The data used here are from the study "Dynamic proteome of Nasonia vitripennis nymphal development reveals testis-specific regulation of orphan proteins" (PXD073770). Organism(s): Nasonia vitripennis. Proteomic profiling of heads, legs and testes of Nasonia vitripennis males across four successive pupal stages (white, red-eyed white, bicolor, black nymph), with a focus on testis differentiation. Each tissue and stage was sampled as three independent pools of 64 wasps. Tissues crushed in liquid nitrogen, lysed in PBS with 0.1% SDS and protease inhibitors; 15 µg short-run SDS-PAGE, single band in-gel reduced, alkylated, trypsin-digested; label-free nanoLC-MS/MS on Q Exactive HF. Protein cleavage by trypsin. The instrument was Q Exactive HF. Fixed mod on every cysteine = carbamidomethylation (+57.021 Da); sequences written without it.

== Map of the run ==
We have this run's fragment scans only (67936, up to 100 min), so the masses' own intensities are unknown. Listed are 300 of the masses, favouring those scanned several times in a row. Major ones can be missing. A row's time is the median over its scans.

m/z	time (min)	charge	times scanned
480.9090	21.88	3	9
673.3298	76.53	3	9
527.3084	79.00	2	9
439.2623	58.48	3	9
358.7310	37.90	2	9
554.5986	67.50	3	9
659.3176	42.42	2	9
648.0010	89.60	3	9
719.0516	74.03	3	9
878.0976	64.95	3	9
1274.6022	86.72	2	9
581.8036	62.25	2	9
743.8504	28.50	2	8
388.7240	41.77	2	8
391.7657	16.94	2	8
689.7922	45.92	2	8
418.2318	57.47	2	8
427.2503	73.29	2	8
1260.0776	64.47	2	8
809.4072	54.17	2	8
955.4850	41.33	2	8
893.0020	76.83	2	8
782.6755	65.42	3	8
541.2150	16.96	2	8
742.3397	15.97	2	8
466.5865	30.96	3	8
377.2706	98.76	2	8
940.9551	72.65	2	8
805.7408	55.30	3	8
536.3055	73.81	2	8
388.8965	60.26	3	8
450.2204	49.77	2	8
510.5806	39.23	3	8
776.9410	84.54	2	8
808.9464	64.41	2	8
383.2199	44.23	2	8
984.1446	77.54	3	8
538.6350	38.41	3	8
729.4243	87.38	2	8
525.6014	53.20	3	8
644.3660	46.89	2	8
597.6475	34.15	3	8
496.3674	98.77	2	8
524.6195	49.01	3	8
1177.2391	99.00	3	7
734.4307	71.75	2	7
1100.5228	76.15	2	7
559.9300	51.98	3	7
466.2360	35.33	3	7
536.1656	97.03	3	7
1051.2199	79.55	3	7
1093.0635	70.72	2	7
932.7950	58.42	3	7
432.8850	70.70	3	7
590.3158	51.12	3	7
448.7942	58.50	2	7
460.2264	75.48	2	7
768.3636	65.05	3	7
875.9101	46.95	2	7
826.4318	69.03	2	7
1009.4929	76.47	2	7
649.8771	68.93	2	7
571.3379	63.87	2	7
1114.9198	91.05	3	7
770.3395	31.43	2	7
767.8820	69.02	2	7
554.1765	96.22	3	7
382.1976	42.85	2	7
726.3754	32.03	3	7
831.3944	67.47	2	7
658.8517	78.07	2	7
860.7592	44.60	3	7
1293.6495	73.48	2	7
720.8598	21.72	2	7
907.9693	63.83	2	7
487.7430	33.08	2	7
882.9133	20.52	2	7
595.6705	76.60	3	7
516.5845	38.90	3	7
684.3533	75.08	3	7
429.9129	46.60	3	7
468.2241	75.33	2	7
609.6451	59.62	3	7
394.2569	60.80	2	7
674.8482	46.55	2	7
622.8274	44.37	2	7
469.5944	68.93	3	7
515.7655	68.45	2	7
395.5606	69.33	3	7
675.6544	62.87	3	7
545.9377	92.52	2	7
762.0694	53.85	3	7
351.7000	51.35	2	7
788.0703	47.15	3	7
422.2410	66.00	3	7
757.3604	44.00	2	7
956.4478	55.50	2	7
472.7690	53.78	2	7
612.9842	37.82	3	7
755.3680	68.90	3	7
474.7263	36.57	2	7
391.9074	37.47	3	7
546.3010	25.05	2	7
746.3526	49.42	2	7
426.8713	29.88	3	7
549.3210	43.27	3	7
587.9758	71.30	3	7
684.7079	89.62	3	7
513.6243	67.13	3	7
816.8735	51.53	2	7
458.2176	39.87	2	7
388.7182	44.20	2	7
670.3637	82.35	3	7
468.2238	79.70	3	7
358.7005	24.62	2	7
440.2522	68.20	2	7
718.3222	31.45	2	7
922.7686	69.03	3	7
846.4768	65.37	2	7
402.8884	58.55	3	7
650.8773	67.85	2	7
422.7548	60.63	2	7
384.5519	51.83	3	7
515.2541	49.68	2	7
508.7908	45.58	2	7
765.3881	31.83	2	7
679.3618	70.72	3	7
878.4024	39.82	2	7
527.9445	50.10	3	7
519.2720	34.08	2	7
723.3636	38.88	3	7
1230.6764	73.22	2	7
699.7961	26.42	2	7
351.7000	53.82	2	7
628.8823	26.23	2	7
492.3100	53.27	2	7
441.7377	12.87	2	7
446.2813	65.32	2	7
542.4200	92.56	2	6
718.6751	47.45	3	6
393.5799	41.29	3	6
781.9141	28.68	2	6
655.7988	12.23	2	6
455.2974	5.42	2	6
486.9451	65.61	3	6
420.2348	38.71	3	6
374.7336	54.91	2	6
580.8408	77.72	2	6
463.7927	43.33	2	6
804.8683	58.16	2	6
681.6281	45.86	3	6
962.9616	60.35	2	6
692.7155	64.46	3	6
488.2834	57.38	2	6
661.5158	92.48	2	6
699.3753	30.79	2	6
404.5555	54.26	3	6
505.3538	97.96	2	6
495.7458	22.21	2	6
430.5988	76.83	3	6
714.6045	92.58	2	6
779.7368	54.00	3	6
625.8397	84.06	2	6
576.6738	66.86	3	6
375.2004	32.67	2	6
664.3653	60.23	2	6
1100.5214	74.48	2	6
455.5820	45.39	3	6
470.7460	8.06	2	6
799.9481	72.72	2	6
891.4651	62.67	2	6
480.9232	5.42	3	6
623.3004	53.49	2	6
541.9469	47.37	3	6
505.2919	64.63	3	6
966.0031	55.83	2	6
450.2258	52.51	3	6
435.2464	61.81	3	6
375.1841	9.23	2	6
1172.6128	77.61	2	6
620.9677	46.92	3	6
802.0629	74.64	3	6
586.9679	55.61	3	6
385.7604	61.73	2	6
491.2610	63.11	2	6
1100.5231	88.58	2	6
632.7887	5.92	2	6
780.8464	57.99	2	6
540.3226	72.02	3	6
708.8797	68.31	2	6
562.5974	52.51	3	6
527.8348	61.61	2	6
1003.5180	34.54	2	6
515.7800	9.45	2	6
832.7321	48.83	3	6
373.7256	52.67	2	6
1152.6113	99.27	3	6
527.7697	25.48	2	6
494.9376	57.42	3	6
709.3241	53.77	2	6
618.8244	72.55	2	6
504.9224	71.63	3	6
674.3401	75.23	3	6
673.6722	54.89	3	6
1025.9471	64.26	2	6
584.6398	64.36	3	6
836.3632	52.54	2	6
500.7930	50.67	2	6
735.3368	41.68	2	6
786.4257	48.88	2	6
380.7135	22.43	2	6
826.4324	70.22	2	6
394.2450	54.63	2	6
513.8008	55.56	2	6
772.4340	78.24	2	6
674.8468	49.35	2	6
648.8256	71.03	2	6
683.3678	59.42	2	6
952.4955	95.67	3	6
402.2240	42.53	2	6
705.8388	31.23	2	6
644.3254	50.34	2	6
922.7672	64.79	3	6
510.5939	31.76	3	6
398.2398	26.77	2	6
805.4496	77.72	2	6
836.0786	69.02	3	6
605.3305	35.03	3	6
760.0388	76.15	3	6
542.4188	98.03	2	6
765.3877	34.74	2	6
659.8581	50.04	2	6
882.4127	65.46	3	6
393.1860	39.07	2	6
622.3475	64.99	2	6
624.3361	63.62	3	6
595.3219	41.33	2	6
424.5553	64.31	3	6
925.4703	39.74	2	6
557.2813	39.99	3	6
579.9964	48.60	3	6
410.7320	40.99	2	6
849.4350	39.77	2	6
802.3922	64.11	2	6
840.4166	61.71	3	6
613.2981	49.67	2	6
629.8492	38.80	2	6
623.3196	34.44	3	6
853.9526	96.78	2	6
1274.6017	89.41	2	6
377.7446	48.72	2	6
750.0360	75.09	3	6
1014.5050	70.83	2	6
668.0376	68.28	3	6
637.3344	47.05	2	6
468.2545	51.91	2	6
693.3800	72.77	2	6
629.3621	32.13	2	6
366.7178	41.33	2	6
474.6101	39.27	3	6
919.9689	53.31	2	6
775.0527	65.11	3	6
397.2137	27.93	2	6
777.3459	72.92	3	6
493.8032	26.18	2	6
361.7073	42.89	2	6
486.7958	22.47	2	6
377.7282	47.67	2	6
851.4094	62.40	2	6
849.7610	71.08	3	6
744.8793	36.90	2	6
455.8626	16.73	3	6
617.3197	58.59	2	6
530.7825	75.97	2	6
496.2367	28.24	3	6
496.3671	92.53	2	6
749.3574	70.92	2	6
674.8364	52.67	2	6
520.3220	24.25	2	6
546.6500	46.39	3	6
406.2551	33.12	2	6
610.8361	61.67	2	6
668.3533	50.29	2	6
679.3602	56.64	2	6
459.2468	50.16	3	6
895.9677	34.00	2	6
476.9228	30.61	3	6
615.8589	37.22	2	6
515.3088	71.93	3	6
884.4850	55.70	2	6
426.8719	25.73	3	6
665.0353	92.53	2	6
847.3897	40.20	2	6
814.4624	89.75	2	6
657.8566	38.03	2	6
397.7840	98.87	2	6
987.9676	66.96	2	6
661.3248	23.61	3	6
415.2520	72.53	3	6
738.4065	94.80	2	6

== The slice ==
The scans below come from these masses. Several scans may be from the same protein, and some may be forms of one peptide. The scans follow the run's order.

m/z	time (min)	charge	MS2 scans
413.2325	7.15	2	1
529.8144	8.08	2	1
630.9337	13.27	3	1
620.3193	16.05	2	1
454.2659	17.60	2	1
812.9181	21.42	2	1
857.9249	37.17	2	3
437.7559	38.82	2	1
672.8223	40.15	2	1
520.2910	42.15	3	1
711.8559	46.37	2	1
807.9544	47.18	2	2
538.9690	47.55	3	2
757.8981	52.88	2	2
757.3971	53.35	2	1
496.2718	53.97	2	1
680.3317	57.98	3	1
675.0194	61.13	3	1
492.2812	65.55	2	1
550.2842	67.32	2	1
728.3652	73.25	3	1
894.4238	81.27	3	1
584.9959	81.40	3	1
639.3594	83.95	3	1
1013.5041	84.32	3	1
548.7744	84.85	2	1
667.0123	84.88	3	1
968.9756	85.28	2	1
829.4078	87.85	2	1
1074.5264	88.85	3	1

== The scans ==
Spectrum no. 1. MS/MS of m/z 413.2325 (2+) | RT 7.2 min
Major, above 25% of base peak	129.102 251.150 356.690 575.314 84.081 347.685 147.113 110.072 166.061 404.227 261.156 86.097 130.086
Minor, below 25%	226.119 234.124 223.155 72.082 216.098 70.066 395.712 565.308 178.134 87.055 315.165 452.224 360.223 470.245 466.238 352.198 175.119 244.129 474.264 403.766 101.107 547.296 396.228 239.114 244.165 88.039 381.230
Peptide: LHTNVNK
Est. probability: 99%
Assigned peaks: {"y1+": 147.113, "y2+": 261.156, "y3+": 360.223, "y4+": 474.264, "y5+": 575.314, "y6++": 356.690, "b2+": 251.150, "b3+": 352.198, "b4+": 466.238, "b5+": 565.308, "y1-H2O+": 129.102, "y1-NH3+": 130.086, "y2-NH3+": 244.129, "y6-H2O++": 347.685, "b5-H2O+": 547.296, "a2+": 223.155, "parent-H2O++": 404.227, "int TN": 216.098, "int HT": 239.114, "int TNV": 315.165, "int HTNV": 452.224, "V immonium": 72.082, "K-NH3 immonium": 84.081, "L/I immonium": 86.097, "N immonium": 87.055, "K immonium": 101.107, "H immonium": 110.072}

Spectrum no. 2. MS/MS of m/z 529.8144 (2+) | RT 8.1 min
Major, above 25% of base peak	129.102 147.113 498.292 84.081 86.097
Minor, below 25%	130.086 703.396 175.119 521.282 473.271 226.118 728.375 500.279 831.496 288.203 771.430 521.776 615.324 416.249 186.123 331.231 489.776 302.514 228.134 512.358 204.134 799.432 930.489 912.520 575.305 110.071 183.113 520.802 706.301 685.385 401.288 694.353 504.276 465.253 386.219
Peptide: LNKKEDALK
Est. probability: 98%
Assigned peaks: {"y1+": 147.113, "y3+": 331.231, "y5+": 575.305, "y6+": 703.396, "y7+": 831.496, "y7++": 416.249, "y8++": 473.271, "b2+": 228.134, "b7+": 799.432, "b8+": 912.520, "y1-H2O+": 129.102, "y1-NH3+": 130.086, "y6-H2O+": 685.385, "a7+": 771.430, "parent-H2O++": 520.802, "int NKKE": 500.279, "K-NH3 immonium": 84.081, "L/I immonium": 86.097}

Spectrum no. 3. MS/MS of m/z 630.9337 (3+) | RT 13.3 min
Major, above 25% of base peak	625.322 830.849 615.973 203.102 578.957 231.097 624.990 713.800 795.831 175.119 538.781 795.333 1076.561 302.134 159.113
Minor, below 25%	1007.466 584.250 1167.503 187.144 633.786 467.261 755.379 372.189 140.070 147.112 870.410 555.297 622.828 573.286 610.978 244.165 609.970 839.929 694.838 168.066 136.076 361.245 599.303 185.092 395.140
Peptide: TEAYCVCHDAEHKDR
Est. probability: 99%
Assigned peaks: {"y1+": 175.119, "y4+": 555.297, "y6+": 755.379, "y7+": 870.410, "y8+": 1007.466, "y9+": 1167.503, "y9++": 584.250, "y10++": 633.786, "y11++": 713.800, "y12++": 795.333, "y13++": 830.849, "b2+": 231.097, "b3+": 302.134, "a2+": 203.102, "int AYC": 395.140, "Y immonium": 136.076, "y12++ M+1": 795.831}

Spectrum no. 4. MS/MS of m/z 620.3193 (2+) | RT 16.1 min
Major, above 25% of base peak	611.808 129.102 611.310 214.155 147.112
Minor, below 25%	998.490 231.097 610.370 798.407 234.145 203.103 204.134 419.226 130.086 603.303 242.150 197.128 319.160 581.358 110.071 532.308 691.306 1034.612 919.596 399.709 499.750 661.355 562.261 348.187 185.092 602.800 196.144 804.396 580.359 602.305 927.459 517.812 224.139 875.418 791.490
Peptide: QLAEHEIANSK
Est. probability: 99%
Assigned peaks: {"y1+": 147.112, "y2+": 234.145, "y3+": 348.187, "y4+": 419.226, "y5+": 532.308, "y6+": 661.355, "y7+": 798.407, "y7++": 399.709, "y8+": 927.459, "y9+": 998.490, "y9++": 499.750, "b2+": 242.150, "y1-H2O+": 129.102, "y1-NH3+": 130.086, "b2-H2O+": 224.139, "b5-NH3+": 562.261, "b6-NH3+": 691.306, "b7-NH3+": 804.396, "b8-NH3+": 875.418, "a2+": 214.155, "parent-H2O++": 611.310, "parent-NH3++": 611.808, "H immonium": 110.071}

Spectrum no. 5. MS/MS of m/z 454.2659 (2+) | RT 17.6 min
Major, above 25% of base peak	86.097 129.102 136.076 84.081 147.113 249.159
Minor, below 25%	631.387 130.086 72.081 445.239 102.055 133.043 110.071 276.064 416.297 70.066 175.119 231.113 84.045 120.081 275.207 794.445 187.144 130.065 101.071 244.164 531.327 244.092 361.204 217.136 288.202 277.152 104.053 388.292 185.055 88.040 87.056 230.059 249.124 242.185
Peptide: IYDQLKK
Est. probability: 99%
Assigned peaks: {"y1+": 147.113, "y2+": 275.207, "y3+": 388.292, "y5+": 631.387, "y6+": 794.445, "b2+": 277.152, "y1-H2O+": 129.102, "y1-NH3+": 130.086, "a2+": 249.159, "int LK": 242.185, "int DQ": 244.092, "Q-NH3 immonium": 84.045, "K-NH3 immonium": 84.081, "L/I immonium": 86.097, "D immonium": 88.040, "Q immonium": 101.071, "Y immonium": 136.076}

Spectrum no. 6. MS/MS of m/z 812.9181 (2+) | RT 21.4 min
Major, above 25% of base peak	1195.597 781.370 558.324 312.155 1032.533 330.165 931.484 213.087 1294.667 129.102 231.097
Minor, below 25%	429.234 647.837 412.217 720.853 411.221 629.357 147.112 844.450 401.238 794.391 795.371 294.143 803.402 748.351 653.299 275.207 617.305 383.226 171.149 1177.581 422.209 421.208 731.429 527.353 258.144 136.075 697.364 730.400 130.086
Peptide: ETVVYTSNTAPGEKK isolated at M+1
Est. probability: 99%
Assigned peaks: {"y1+": 147.112, "y2+": 275.207, "y5+": 558.324, "y6+": 629.357, "y7+": 730.400, "y8+": 844.450, "y9+": 931.484, "y10+": 1032.533, "y11+": 1195.597, "y12+": 1294.667, "y12++": 647.837, "y13++": 697.364, "b2+": 231.097, "b3+": 330.165, "b4+": 429.234, "y1-H2O+": 129.102, "y1-NH3+": 130.086, "y11-H2O+": 1177.581, "b2-H2O+": 213.087, "b3-H2O+": 312.155, "b4-H2O+": 411.221, "a4+": 401.238, "parent-H2O++": 803.402, "int EK": 258.144, "int PGEK": 412.217, "Y immonium": 136.075}

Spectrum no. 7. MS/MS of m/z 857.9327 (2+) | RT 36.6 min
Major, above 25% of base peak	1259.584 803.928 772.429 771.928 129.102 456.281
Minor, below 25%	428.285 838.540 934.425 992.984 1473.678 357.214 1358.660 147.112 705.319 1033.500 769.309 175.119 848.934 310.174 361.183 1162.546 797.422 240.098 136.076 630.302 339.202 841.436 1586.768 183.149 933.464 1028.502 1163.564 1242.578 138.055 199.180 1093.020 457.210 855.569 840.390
Peptide: KLDVPEVTQSEEGQR
Est. probability: 99%
Assigned peaks: {"y1+": 175.119, "y6+": 705.319, "y8+": 934.425, "y9+": 1033.500, "y10+": 1162.546, "y11+": 1259.584, "y11++": 630.302, "y12+": 1358.660, "y13+": 1473.678, "y14+": 1586.768, "b3+": 357.214, "b4+": 456.281, "y11-NH3+": 1242.578, "b3-H2O+": 339.202, "a4+": 428.285, "parent-H2O++": 848.934}

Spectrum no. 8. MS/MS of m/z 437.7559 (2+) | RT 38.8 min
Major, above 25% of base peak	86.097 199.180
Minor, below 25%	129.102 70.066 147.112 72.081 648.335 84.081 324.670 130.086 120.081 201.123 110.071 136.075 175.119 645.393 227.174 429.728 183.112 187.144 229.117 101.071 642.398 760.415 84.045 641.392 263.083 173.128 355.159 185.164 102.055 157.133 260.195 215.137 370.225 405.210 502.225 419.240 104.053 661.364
Peptide: IIPEQFK
Est. probability: 60%
Assigned peaks: {"y1+": 147.112, "y5+": 648.335, "y5++": 324.670, "b2+": 227.174, "y1-H2O+": 129.102, "y1-NH3+": 130.086, "y3-NH3+": 405.210, "a2+": 199.180, "int PEQ": 355.159, "P immonium": 70.066, "E-H2O immonium": 84.045, "K-NH3 immonium": 84.081, "L/I immonium": 86.097, "Q immonium": 101.071, "E immonium": 102.055, "F immonium": 120.081}

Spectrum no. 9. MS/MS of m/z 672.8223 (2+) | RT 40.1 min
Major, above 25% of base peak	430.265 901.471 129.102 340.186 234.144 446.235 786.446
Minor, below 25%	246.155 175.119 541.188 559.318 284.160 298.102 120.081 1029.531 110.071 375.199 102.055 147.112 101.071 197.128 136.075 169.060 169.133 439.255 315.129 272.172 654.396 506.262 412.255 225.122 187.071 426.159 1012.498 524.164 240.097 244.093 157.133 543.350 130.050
Peptide: EGEQDINLAEAR
Est. probability: 99%
Assigned peaks: {"y1+": 175.119, "y2+": 246.155, "y3+": 375.199, "y4+": 446.235, "y5+": 559.318, "y7+": 786.446, "y8+": 901.471, "y9+": 1029.531, "b2+": 187.071, "y9-NH3+": 1012.498, "y9-H2O++": 506.262, "b2-H2O+": 169.060, "b3-H2O+": 298.102, "b4-H2O+": 426.159, "b5-H2O+": 541.188, "a1+": 102.055, "int QD": 244.093, "int GEQ": 315.129, "int INLA": 412.255, "Q immonium": 101.071}

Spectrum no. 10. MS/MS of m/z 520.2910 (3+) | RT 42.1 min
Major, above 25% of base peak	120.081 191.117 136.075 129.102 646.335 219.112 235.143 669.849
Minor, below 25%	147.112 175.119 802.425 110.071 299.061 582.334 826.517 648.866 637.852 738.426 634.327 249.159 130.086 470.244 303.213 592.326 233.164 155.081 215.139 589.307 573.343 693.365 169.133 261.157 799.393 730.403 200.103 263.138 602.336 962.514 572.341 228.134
Peptide: VYLNNEPLKNLNK
Est. probability: 99%
Assigned peaks: {"y1+": 147.112, "y2+": 261.157, "y7+": 826.517, "y10++": 592.326, "y11++": 648.866, "y12++": 730.403, "b2+": 263.138, "y1-H2O+": 129.102, "y1-NH3+": 130.086, "a2+": 235.143, "Y immonium": 136.075}

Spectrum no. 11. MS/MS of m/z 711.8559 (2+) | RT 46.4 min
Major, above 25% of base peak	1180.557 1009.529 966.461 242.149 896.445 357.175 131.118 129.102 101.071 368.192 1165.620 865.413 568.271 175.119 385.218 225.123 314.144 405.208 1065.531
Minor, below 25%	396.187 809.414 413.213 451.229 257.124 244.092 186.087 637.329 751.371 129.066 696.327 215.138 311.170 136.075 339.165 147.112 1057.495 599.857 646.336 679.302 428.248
Peptide: LQDVTNNSVFER isolated at M+1
Est. probability: 99%
Assigned peaks: {"y1+": 175.119, "y3+": 451.229, "y5+": 637.329, "y6+": 751.371, "y7+": 865.413, "y8+": 966.461, "y9+": 1065.531, "y10+": 1180.557, "b2+": 242.149, "b3+": 357.175, "b2-NH3+": 225.123, "b3-H2O+": 339.165, "Q immonium": 101.071}

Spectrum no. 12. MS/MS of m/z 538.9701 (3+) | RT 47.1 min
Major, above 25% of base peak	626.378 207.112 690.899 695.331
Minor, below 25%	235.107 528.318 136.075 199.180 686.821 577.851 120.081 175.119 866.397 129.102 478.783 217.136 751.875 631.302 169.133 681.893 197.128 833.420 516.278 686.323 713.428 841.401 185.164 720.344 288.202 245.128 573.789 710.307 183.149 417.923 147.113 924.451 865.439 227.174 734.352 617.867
Peptide: SFEPVVSRPLTVQR
Est. probability: 99%
Assigned peaks: {"y1+": 175.119, "y6+": 713.428, "y8++": 478.783, "y9++": 528.318, "y10++": 577.851, "y11++": 626.378, "y11+++": 417.923, "y12++": 690.899, "b2+": 235.107, "y11-NH3++": 617.867, "y12-H2O++": 681.893, "a2+": 207.112, "int PV-CO": 169.133, "int PV": 197.128, "F immonium": 120.081}

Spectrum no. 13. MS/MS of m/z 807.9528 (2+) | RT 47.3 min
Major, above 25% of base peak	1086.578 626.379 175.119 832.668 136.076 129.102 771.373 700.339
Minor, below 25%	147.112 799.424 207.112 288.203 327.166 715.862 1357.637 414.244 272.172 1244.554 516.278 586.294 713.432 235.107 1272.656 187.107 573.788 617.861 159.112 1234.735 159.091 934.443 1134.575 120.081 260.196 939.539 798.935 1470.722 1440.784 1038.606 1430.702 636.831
The same neutral mass as scan 12, at another charge and at about the same time. Recurring here: that scan's b2+, y1+, y6+ and y11++.
Peptide: SFEPVVSRPLTVQR
Est. probability: 90%
Assigned peaks: {"y1+": 175.119, "y6+": 713.432, "y11++": 626.379, "b2+": 235.107, "b13+": 1440.784, "y8-NH3+": 939.539, "y9-NH3+": 1038.606, "y11-NH3+": 1234.735, "y11-NH3++": 617.861, "a2+": 207.112, "F immonium": 120.081}
Probably co-isolated: SVSAWPESRDEIIK, charge 2, m/z 808.92; its peaks: y1+ 147.112, b2+ 187.107, y2+ 260.196, y9+ 1086.578, b11+ 1244.554, y10+ 1272.656, b12+ 1357.637, b13+ 1470.722

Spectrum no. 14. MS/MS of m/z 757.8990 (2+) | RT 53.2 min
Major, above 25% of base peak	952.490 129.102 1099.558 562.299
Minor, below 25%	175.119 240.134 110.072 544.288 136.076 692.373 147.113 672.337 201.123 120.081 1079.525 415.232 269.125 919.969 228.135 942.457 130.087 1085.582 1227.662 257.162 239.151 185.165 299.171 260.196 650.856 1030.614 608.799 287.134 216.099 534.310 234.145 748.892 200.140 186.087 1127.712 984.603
Peptide: ASQKFPYPSFSVR isolated at M+1
Est. probability: 90%
Assigned peaks: {"y1+": 175.119, "y6+": 692.373, "y8+": 952.490, "y9+": 1099.558, "y10+": 1227.662, "b3+": 287.134, "b4+": 415.232, "b5+": 562.299, "y2-NH3+": 257.162, "b3-H2O+": 269.125, "b5-H2O+": 544.288, "int SQ": 216.099, "F immonium": 120.081, "Y immonium": 136.076}

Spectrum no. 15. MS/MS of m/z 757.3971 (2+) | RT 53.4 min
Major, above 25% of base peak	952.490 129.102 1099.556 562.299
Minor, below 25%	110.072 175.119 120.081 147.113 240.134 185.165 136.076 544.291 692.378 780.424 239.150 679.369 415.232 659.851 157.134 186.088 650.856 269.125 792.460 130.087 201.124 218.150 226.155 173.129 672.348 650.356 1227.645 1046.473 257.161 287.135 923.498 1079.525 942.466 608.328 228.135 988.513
Peptide: ASQKFPYPSFSVR
Est. probability: 90%
Assigned peaks: {"y1+": 175.119, "y6+": 692.378, "y8+": 952.490, "y9+": 1099.556, "y10+": 1227.645, "b3+": 287.135, "b4+": 415.232, "b5+": 562.299, "y2-NH3+": 257.161, "b3-H2O+": 269.125, "b5-H2O+": 544.291, "F immonium": 120.081, "Y immonium": 136.076}

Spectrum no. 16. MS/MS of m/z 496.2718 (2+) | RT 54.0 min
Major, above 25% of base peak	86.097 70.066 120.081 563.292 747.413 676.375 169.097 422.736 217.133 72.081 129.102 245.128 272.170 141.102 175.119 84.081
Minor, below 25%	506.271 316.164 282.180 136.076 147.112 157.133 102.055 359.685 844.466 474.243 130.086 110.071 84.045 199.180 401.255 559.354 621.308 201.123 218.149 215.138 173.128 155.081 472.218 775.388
Peptide: FPALGPAYR
Est. probability: 99%
Assigned peaks: {"y1+": 175.119, "y4+": 506.271, "y5+": 563.292, "y6+": 676.375, "y7+": 747.413, "y8+": 844.466, "y8++": 422.736, "b2+": 245.128, "b3+": 316.164, "a2+": 217.133, "int PA-CO": 141.102, "int GP": 155.081, "int PA": 169.097, "int PAL": 282.180, "P immonium": 70.066, "L/I immonium": 86.097, "F immonium": 120.081, "Y immonium": 136.076}

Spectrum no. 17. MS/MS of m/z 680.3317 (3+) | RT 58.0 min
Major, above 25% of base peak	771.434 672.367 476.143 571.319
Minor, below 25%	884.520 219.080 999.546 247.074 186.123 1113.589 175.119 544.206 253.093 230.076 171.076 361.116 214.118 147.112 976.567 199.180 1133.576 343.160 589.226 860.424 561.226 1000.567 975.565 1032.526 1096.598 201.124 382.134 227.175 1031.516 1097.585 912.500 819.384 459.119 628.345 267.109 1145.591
Peptide: not identified

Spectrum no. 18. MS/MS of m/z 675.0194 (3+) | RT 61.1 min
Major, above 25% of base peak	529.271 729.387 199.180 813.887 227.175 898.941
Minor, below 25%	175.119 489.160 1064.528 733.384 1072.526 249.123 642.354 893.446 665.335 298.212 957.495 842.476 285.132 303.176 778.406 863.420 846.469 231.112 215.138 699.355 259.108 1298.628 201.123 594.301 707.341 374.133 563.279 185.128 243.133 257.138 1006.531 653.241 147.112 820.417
Peptide: IIAVGGDVGEEHLGLSSVDR
Est. probability: 90%
Assigned peaks: {"y1+": 175.119, "y5+": 563.279, "y7+": 733.384, "y8+": 846.469, "y12+": 1298.628, "y13++": 699.355, "y16++": 813.887, "y17++": 863.420, "y18++": 898.941, "b2+": 227.175, "b3+": 298.212, "b14-H2O++": 665.335, "a2+": 199.180}
Probably co-isolated: EFDDLSIPEQR, charge 2, m/z 674.82; its peaks: y2+ 303.176, y4+ 529.271, y5+ 642.354, y6+ 729.387, y7+ 842.476, y8+ 957.495, y9+ 1072.526

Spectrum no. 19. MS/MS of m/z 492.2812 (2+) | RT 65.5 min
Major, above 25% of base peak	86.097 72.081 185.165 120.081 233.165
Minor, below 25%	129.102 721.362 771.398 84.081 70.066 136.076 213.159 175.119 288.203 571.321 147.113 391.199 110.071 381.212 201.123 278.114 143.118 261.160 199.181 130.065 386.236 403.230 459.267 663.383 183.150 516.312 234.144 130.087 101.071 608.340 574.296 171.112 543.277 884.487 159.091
Peptide: VLYNLFSK
Est. probability: 99%
Assigned peaks: {"y1+": 147.113, "y2+": 234.144, "y3+": 381.212, "y5+": 608.340, "y6+": 771.398, "y7+": 884.487, "b2+": 213.159, "y1-H2O+": 129.102, "y1-NH3+": 130.087, "a2+": 185.165, "int LF-CO": 233.165, "int LF": 261.160, "int YN": 278.114, "int LYN": 391.199, "V immonium": 72.081, "K-NH3 immonium": 84.081, "L/I immonium": 86.097, "F immonium": 120.081, "Y immonium": 136.076}

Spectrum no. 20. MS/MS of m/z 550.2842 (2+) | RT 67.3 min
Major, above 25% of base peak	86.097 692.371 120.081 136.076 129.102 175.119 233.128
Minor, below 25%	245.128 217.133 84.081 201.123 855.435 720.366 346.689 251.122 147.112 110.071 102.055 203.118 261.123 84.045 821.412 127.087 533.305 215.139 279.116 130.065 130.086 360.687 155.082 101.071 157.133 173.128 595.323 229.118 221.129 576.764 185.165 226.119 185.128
Peptide: FPYPSFSVR
Est. probability: 99%
Assigned peaks: {"y1+": 175.119, "y5+": 595.323, "y6+": 692.371, "y6++": 346.689, "y7+": 855.435, "b2+": 245.128, "a2+": 217.133, "F immonium": 120.081, "Y immonium": 136.076}

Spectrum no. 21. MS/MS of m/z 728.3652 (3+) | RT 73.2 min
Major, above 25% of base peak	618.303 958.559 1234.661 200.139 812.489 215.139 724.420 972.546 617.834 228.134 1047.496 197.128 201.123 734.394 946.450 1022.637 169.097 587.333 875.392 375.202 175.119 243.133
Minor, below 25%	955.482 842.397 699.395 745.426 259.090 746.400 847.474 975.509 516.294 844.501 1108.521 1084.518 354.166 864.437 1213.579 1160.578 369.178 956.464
Peptide: NLFVEIKDNPM(+15.99)FVPVCSR isolated at M+2
Est. probability: 60%
Alternative assignments: NLFVEIKDN(+0.98)PM(+15.99)FVPVCSR isolated at M+1, probability 20%
The extra dalton could be deamidation or an isotope peak.
Assigned peaks for the first candidate: {"y1+": 175.119, "y5+": 618.303, "y7+": 864.437, "y9+": 1108.521, "b2+": 228.134, "b3+": 375.202, "b7+": 844.501, "a2+": 200.139}

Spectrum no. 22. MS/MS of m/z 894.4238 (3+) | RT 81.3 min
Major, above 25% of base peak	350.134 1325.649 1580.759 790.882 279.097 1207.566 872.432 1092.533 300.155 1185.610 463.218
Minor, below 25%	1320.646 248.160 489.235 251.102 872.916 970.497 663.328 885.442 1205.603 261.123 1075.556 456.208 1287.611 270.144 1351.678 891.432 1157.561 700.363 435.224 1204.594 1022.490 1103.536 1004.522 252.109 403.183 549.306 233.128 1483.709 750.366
Peptide: SSLDAYLADYPYLDGYTASHLDTK isolated at M+2
Est. probability: 90%
Assigned peaks: {"y2+": 248.160, "y6+": 700.363, "y10+": 1092.533, "y11+": 1207.566, "y12+": 1320.646, "y13+": 1483.709, "y14+": 1580.759, "y14++": 790.882, "b4+": 403.183, "b7+": 750.366, "y23-H2O++": 1287.611, "b3-H2O+": 270.144, "b5-H2O+": 456.208, "int LDA": 300.155, "int DAY": 350.134, "int LDAY": 463.218, "int PYLD": 489.235}

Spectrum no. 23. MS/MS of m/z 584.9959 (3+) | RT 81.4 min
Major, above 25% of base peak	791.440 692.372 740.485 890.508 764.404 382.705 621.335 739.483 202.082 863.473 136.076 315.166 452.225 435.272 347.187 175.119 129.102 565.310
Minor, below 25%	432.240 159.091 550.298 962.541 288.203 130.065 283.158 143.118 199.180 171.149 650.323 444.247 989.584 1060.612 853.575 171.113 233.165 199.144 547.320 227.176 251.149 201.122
Peptide: HLSNLQAVVVAADIFR
Est. probability: 99%
Assigned peaks: {"y1+": 175.119, "y3+": 435.272, "y4+": 550.298, "y5+": 621.335, "y6+": 692.372, "y7+": 791.440, "y8+": 890.508, "y9+": 989.584, "y10+": 1060.612, "b2+": 251.149, "b4+": 452.225, "b5+": 565.310, "b5++": 283.158, "b6++": 347.187, "b7+": 764.404, "b7++": 382.705, "b8+": 863.473, "b8++": 432.240, "b9+": 962.541, "int AV-CO": 143.118, "int AV": 171.113, "int VV-CO": 171.149, "int VV": 199.144, "int LS": 201.122, "int SN": 202.082, "int LSN": 315.166}

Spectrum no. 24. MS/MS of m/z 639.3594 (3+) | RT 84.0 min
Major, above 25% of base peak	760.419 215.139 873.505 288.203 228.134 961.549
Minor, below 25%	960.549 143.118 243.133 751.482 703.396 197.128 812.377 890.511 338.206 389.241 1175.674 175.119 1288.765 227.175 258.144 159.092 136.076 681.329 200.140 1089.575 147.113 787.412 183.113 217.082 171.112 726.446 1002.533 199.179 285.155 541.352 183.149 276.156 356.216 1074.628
Peptide: EILLTGVTSELGSNLLEK
Est. probability: 99%
Assigned peaks: {"y1+": 147.113, "y2+": 276.156, "y3+": 389.241, "y6+": 703.396, "y7+": 760.419, "y8+": 873.505, "y9+": 1002.533, "y10+": 1089.575, "b2+": 243.133, "b3+": 356.216, "b7+": 726.446, "y2-H2O+": 258.144, "b3-H2O+": 338.206, "a2+": 215.139, "int LG-CO": 143.118, "int LG": 171.112, "int IL-CO": 199.179, "int NL-CO": 200.140, "int SE": 217.082, "int IL": 227.175, "int NL": 228.134}

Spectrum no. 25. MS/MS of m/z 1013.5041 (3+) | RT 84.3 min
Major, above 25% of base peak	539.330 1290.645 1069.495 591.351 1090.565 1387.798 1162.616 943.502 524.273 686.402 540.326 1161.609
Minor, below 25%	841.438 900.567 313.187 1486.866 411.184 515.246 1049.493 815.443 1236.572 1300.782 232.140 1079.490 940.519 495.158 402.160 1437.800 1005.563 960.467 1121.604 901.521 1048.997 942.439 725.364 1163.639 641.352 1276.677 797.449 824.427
Peptide: KIAAAIFGEPPTSSFEEALHYFEQAER
Est. probability: 60%
Assigned peaks: {"y7+": 942.439, "y8+": 1079.490, "y18++": 1069.495, "b9+": 901.521}

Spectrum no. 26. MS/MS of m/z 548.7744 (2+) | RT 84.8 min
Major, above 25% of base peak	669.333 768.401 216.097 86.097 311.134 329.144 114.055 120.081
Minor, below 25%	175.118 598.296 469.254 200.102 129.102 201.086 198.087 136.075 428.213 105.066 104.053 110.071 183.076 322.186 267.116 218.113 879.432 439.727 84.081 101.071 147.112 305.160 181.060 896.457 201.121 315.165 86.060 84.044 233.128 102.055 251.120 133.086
Peptide: (+42.01)-ASQVAEFFR
Est. probability: 99%
Assigned peaks: {"y1+": 175.118, "y2+": 322.186, "y3+": 469.254, "y4+": 598.296, "y5+": 669.333, "y6+": 768.401, "y7+": 896.457, "b1+": 114.055, "b2+": 201.086, "b3+": 329.144, "b4+": 428.213, "y2-NH3+": 305.160, "y7-NH3+": 879.432, "y7-H2O++": 439.727, "b2-H2O+": 183.076, "b3-H2O+": 311.134, "a1+": 86.060, "int SQ-H2O": 198.087, "int SQ": 216.097, "int SQV": 315.165, "E-H2O immonium": 84.044, "Q immonium": 101.071, "E immonium": 102.055, "F immonium": 120.081}

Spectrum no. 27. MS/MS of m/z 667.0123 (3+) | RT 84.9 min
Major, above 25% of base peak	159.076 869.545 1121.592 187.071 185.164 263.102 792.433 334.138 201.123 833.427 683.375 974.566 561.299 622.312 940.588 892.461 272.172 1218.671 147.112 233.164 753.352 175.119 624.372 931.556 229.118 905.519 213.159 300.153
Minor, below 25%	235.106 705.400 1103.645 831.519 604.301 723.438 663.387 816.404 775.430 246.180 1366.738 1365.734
Peptide: DAFDALFDYAPDKLAVVK isolated at M+1
Est. probability: 99%
Assigned peaks: {"y1+": 147.112, "y2+": 246.180, "y8+": 869.545, "y9+": 940.588, "y10+": 1103.645, "y11+": 1218.671, "y12+": 1365.734, "y12++": 683.375, "y14++": 775.430, "b2+": 187.071, "b3+": 334.138, "a2+": 159.076, "int DAL": 300.153, "int PDKLAV": 624.372, "y12+ M+1": 1366.738}

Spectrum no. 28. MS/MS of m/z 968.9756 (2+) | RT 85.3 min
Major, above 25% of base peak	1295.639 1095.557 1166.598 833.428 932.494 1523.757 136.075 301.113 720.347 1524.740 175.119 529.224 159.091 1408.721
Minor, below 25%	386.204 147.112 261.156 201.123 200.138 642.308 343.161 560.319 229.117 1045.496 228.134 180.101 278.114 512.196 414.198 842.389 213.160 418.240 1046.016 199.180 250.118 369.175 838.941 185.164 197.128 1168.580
Peptide: ADNIDIEAYVLCAAAATR
Est. probability: 99%
Assigned peaks: {"y1+": 175.119, "y4+": 418.240, "y6+": 560.319, "y7+": 720.347, "y8+": 833.428, "y9+": 932.494, "y10+": 1095.557, "y11+": 1166.598, "y12+": 1295.639, "y13+": 1408.721, "y14+": 1523.757, "b3+": 301.113, "b4+": 414.198, "b5+": 529.224, "b6+": 642.308, "b8+": 842.389, "b5-NH3+": 512.196, "a4+": 386.204, "int VL-CO": 185.164, "int NI-CO": 200.138, "int ID-CO": 201.123, "int VL": 213.160, "int NI": 228.134, "int ID": 229.117, "int DNI": 343.161, "Y immonium": 136.075}

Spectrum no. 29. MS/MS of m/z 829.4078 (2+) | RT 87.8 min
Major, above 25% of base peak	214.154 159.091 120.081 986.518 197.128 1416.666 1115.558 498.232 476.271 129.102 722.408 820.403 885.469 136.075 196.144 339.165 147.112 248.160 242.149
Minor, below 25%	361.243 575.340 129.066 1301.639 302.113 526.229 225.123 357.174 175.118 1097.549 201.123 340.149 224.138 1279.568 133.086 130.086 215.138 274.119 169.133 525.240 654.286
Peptide: QIDWETYFVDLTK
Est. probability: 99%
Assigned peaks: {"y1+": 147.112, "y2+": 248.160, "y3+": 361.243, "y4+": 476.271, "y5+": 575.340, "y6+": 722.408, "y7+": 885.469, "y8+": 986.518, "y9+": 1115.558, "y10+": 1301.639, "y11+": 1416.666, "b2+": 242.149, "b3+": 357.174, "y1-H2O+": 129.102, "y1-NH3+": 130.086, "y9-H2O+": 1097.549, "b2-H2O+": 224.138, "b2-NH3+": 225.123, "b3-H2O+": 339.165, "b3-NH3+": 340.149, "b4-H2O+": 525.240, "b4-NH3+": 526.229, "b5-H2O+": 654.286, "b10-H2O+": 1279.568, "a2+": 214.154, "parent-H2O++": 820.403, "int LT-H2O": 197.128, "int LT": 215.138, "int DW-CO": 274.119, "int DW": 302.113, "F immonium": 120.081, "Y immonium": 136.075, "W immonium": 159.091}

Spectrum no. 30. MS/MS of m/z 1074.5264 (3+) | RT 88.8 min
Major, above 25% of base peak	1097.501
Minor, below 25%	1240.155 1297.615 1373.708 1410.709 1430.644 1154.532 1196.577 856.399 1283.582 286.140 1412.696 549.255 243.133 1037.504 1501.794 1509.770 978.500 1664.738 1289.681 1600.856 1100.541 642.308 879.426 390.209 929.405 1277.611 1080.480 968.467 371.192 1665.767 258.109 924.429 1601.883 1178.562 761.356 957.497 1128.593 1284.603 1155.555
Peptide: no confident match

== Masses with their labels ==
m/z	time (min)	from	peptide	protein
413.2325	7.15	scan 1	LHTNVNK	Fatty acyl-CoA reductase (A0A7M7G670)
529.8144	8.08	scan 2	LNKKEDALK	Regulator of microtubule dynamics protein 1 (A0A7M7GBB8)
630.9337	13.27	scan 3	TEAYCVCHDAEHKDR	Valine--tRNA ligase (A0A7M7J4I0)
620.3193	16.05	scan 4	QLAEHEIANSK	Fatty acyl-CoA reductase (A0A7M7G670)
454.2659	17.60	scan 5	IYDQLKK	Valine--tRNA ligase (A0A7M7J4I0)
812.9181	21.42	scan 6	ETVVYTSNTAPGEKK isolated at M+1	Valine--tRNA ligase (A0A7M7J4I0)
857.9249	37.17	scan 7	KLDVPEVTQSEEGQR	Calponin-homology (CH) domain-containing protein (A0A7M7HDN2)
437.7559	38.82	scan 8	IIPEQFK (uncertain)	Valine--tRNA ligase (A0A7M7J4I0), if the peptide is right
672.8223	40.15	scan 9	EGEQDINLAEAR	Pseudouridylate synthase 7 homolog (A0A7M7G4L4)
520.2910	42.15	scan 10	VYLNNEPLKNLNK	Fatty acyl-CoA reductase (A0A7M7G670)
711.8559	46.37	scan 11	LQDVTNNSVFER isolated at M+1	Fatty acyl-CoA reductase (A0A7M7G670)
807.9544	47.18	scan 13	SFEPVVSRPLTVQR	Fatty acyl-CoA reductase (A0A7M7GD27)
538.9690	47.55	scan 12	SFEPVVSRPLTVQR	Fatty acyl-CoA reductase (A0A7M7GD27)
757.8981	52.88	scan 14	ASQKFPYPSFSVR isolated at M+1	Fatty acyl-CoA reductase (A0A7M7GD27)
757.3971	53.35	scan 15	ASQKFPYPSFSVR	Fatty acyl-CoA reductase (A0A7M7GD27)
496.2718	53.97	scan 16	FPALGPAYR	Fatty acyl-CoA reductase (A0A7M7GD27)
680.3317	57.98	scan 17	unassigned	-
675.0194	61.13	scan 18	IIAVGGDVGEEHLGLSSVDR	Fatty acyl-CoA reductase (A0A7M7G670)
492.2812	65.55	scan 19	VLYNLFSK	Calponin-homology (CH) domain-containing protein (A0A7M7HDN2)
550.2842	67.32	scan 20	FPYPSFSVR	Fatty acyl-CoA reductase (A0A7M7GD27)
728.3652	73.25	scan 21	NLFVEIKDNPM(+15.99)FVPVCSR isolated at M+2 (uncertain)	Valine--tRNA ligase (A0A7M7J4I0)
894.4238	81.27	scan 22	SSLDAYLADYPYLDGYTASHLDTK isolated at M+2	Valine--tRNA ligase (A0A7M7J4I0)
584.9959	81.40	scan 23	HLSNLQAVVVAADIFR	Fatty acyl-CoA reductase (A0A7M7GD27)
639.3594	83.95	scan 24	EILLTGVTSELGSNLLEK	Fatty acyl-CoA reductase (A0A7M7GD27)
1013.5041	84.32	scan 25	KIAAAIFGEPPTSSFEEALHYFEQAER (uncertain)	Regulator of microtubule dynamics protein 1 (A0A7M7GBB8), if the peptide is right
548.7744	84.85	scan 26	(+42.01)-ASQVAEFFR	Fatty acyl-CoA reductase (A0A7M7G670)
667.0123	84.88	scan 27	DAFDALFDYAPDKLAVVK isolated at M+1	Calponin-homology (CH) domain-containing protein (A0A7M7HDN2)
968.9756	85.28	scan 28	ADNIDIEAYVLCAAAATR	Fatty acyl-CoA reductase (A0A7M7GD27)
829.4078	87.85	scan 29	QIDWETYFVDLTK	Fatty acyl-CoA reductase (A0A7M7G670)
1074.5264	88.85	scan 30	unassigned	-

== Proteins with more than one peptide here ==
- Scans 1, 4, 10, 11, 18, 26 and 29: 7 peptides of Fatty acyl-CoA reductase (100115711, A0A7M7G670). These scans cover residues 2-10, 57-68, 81-100, 211-221, 380-386, 427-439 and 443-455 of its 507 residues.
- Scans 3, 5, 6, 21 and 22: 5 peptides of Valine--tRNA ligase (A0A7M7J4I0). These scans cover residues 64-78, 214-220, 433-450, 784-807 and 1033-1047 of its 1159 residues. Scan 8 may belong here too.
- Scans 7, 19 and 27: 3 peptides of Calponin-homology (CH) domain-containing protein (103316866, A0A7M7HDN2). These scans cover residues 230-244, 337-354 and 449-456 of its 461 residues.
- Scans 12, 13, 14, 15, 16, 20, 23, 24 and 28: 7 peptides of Fatty acyl-CoA reductase (A0A7M7GD27). These scans cover residues 103-120, 217-232, 269-277, 358-370, 420-433 and 455-472 of its 511 residues.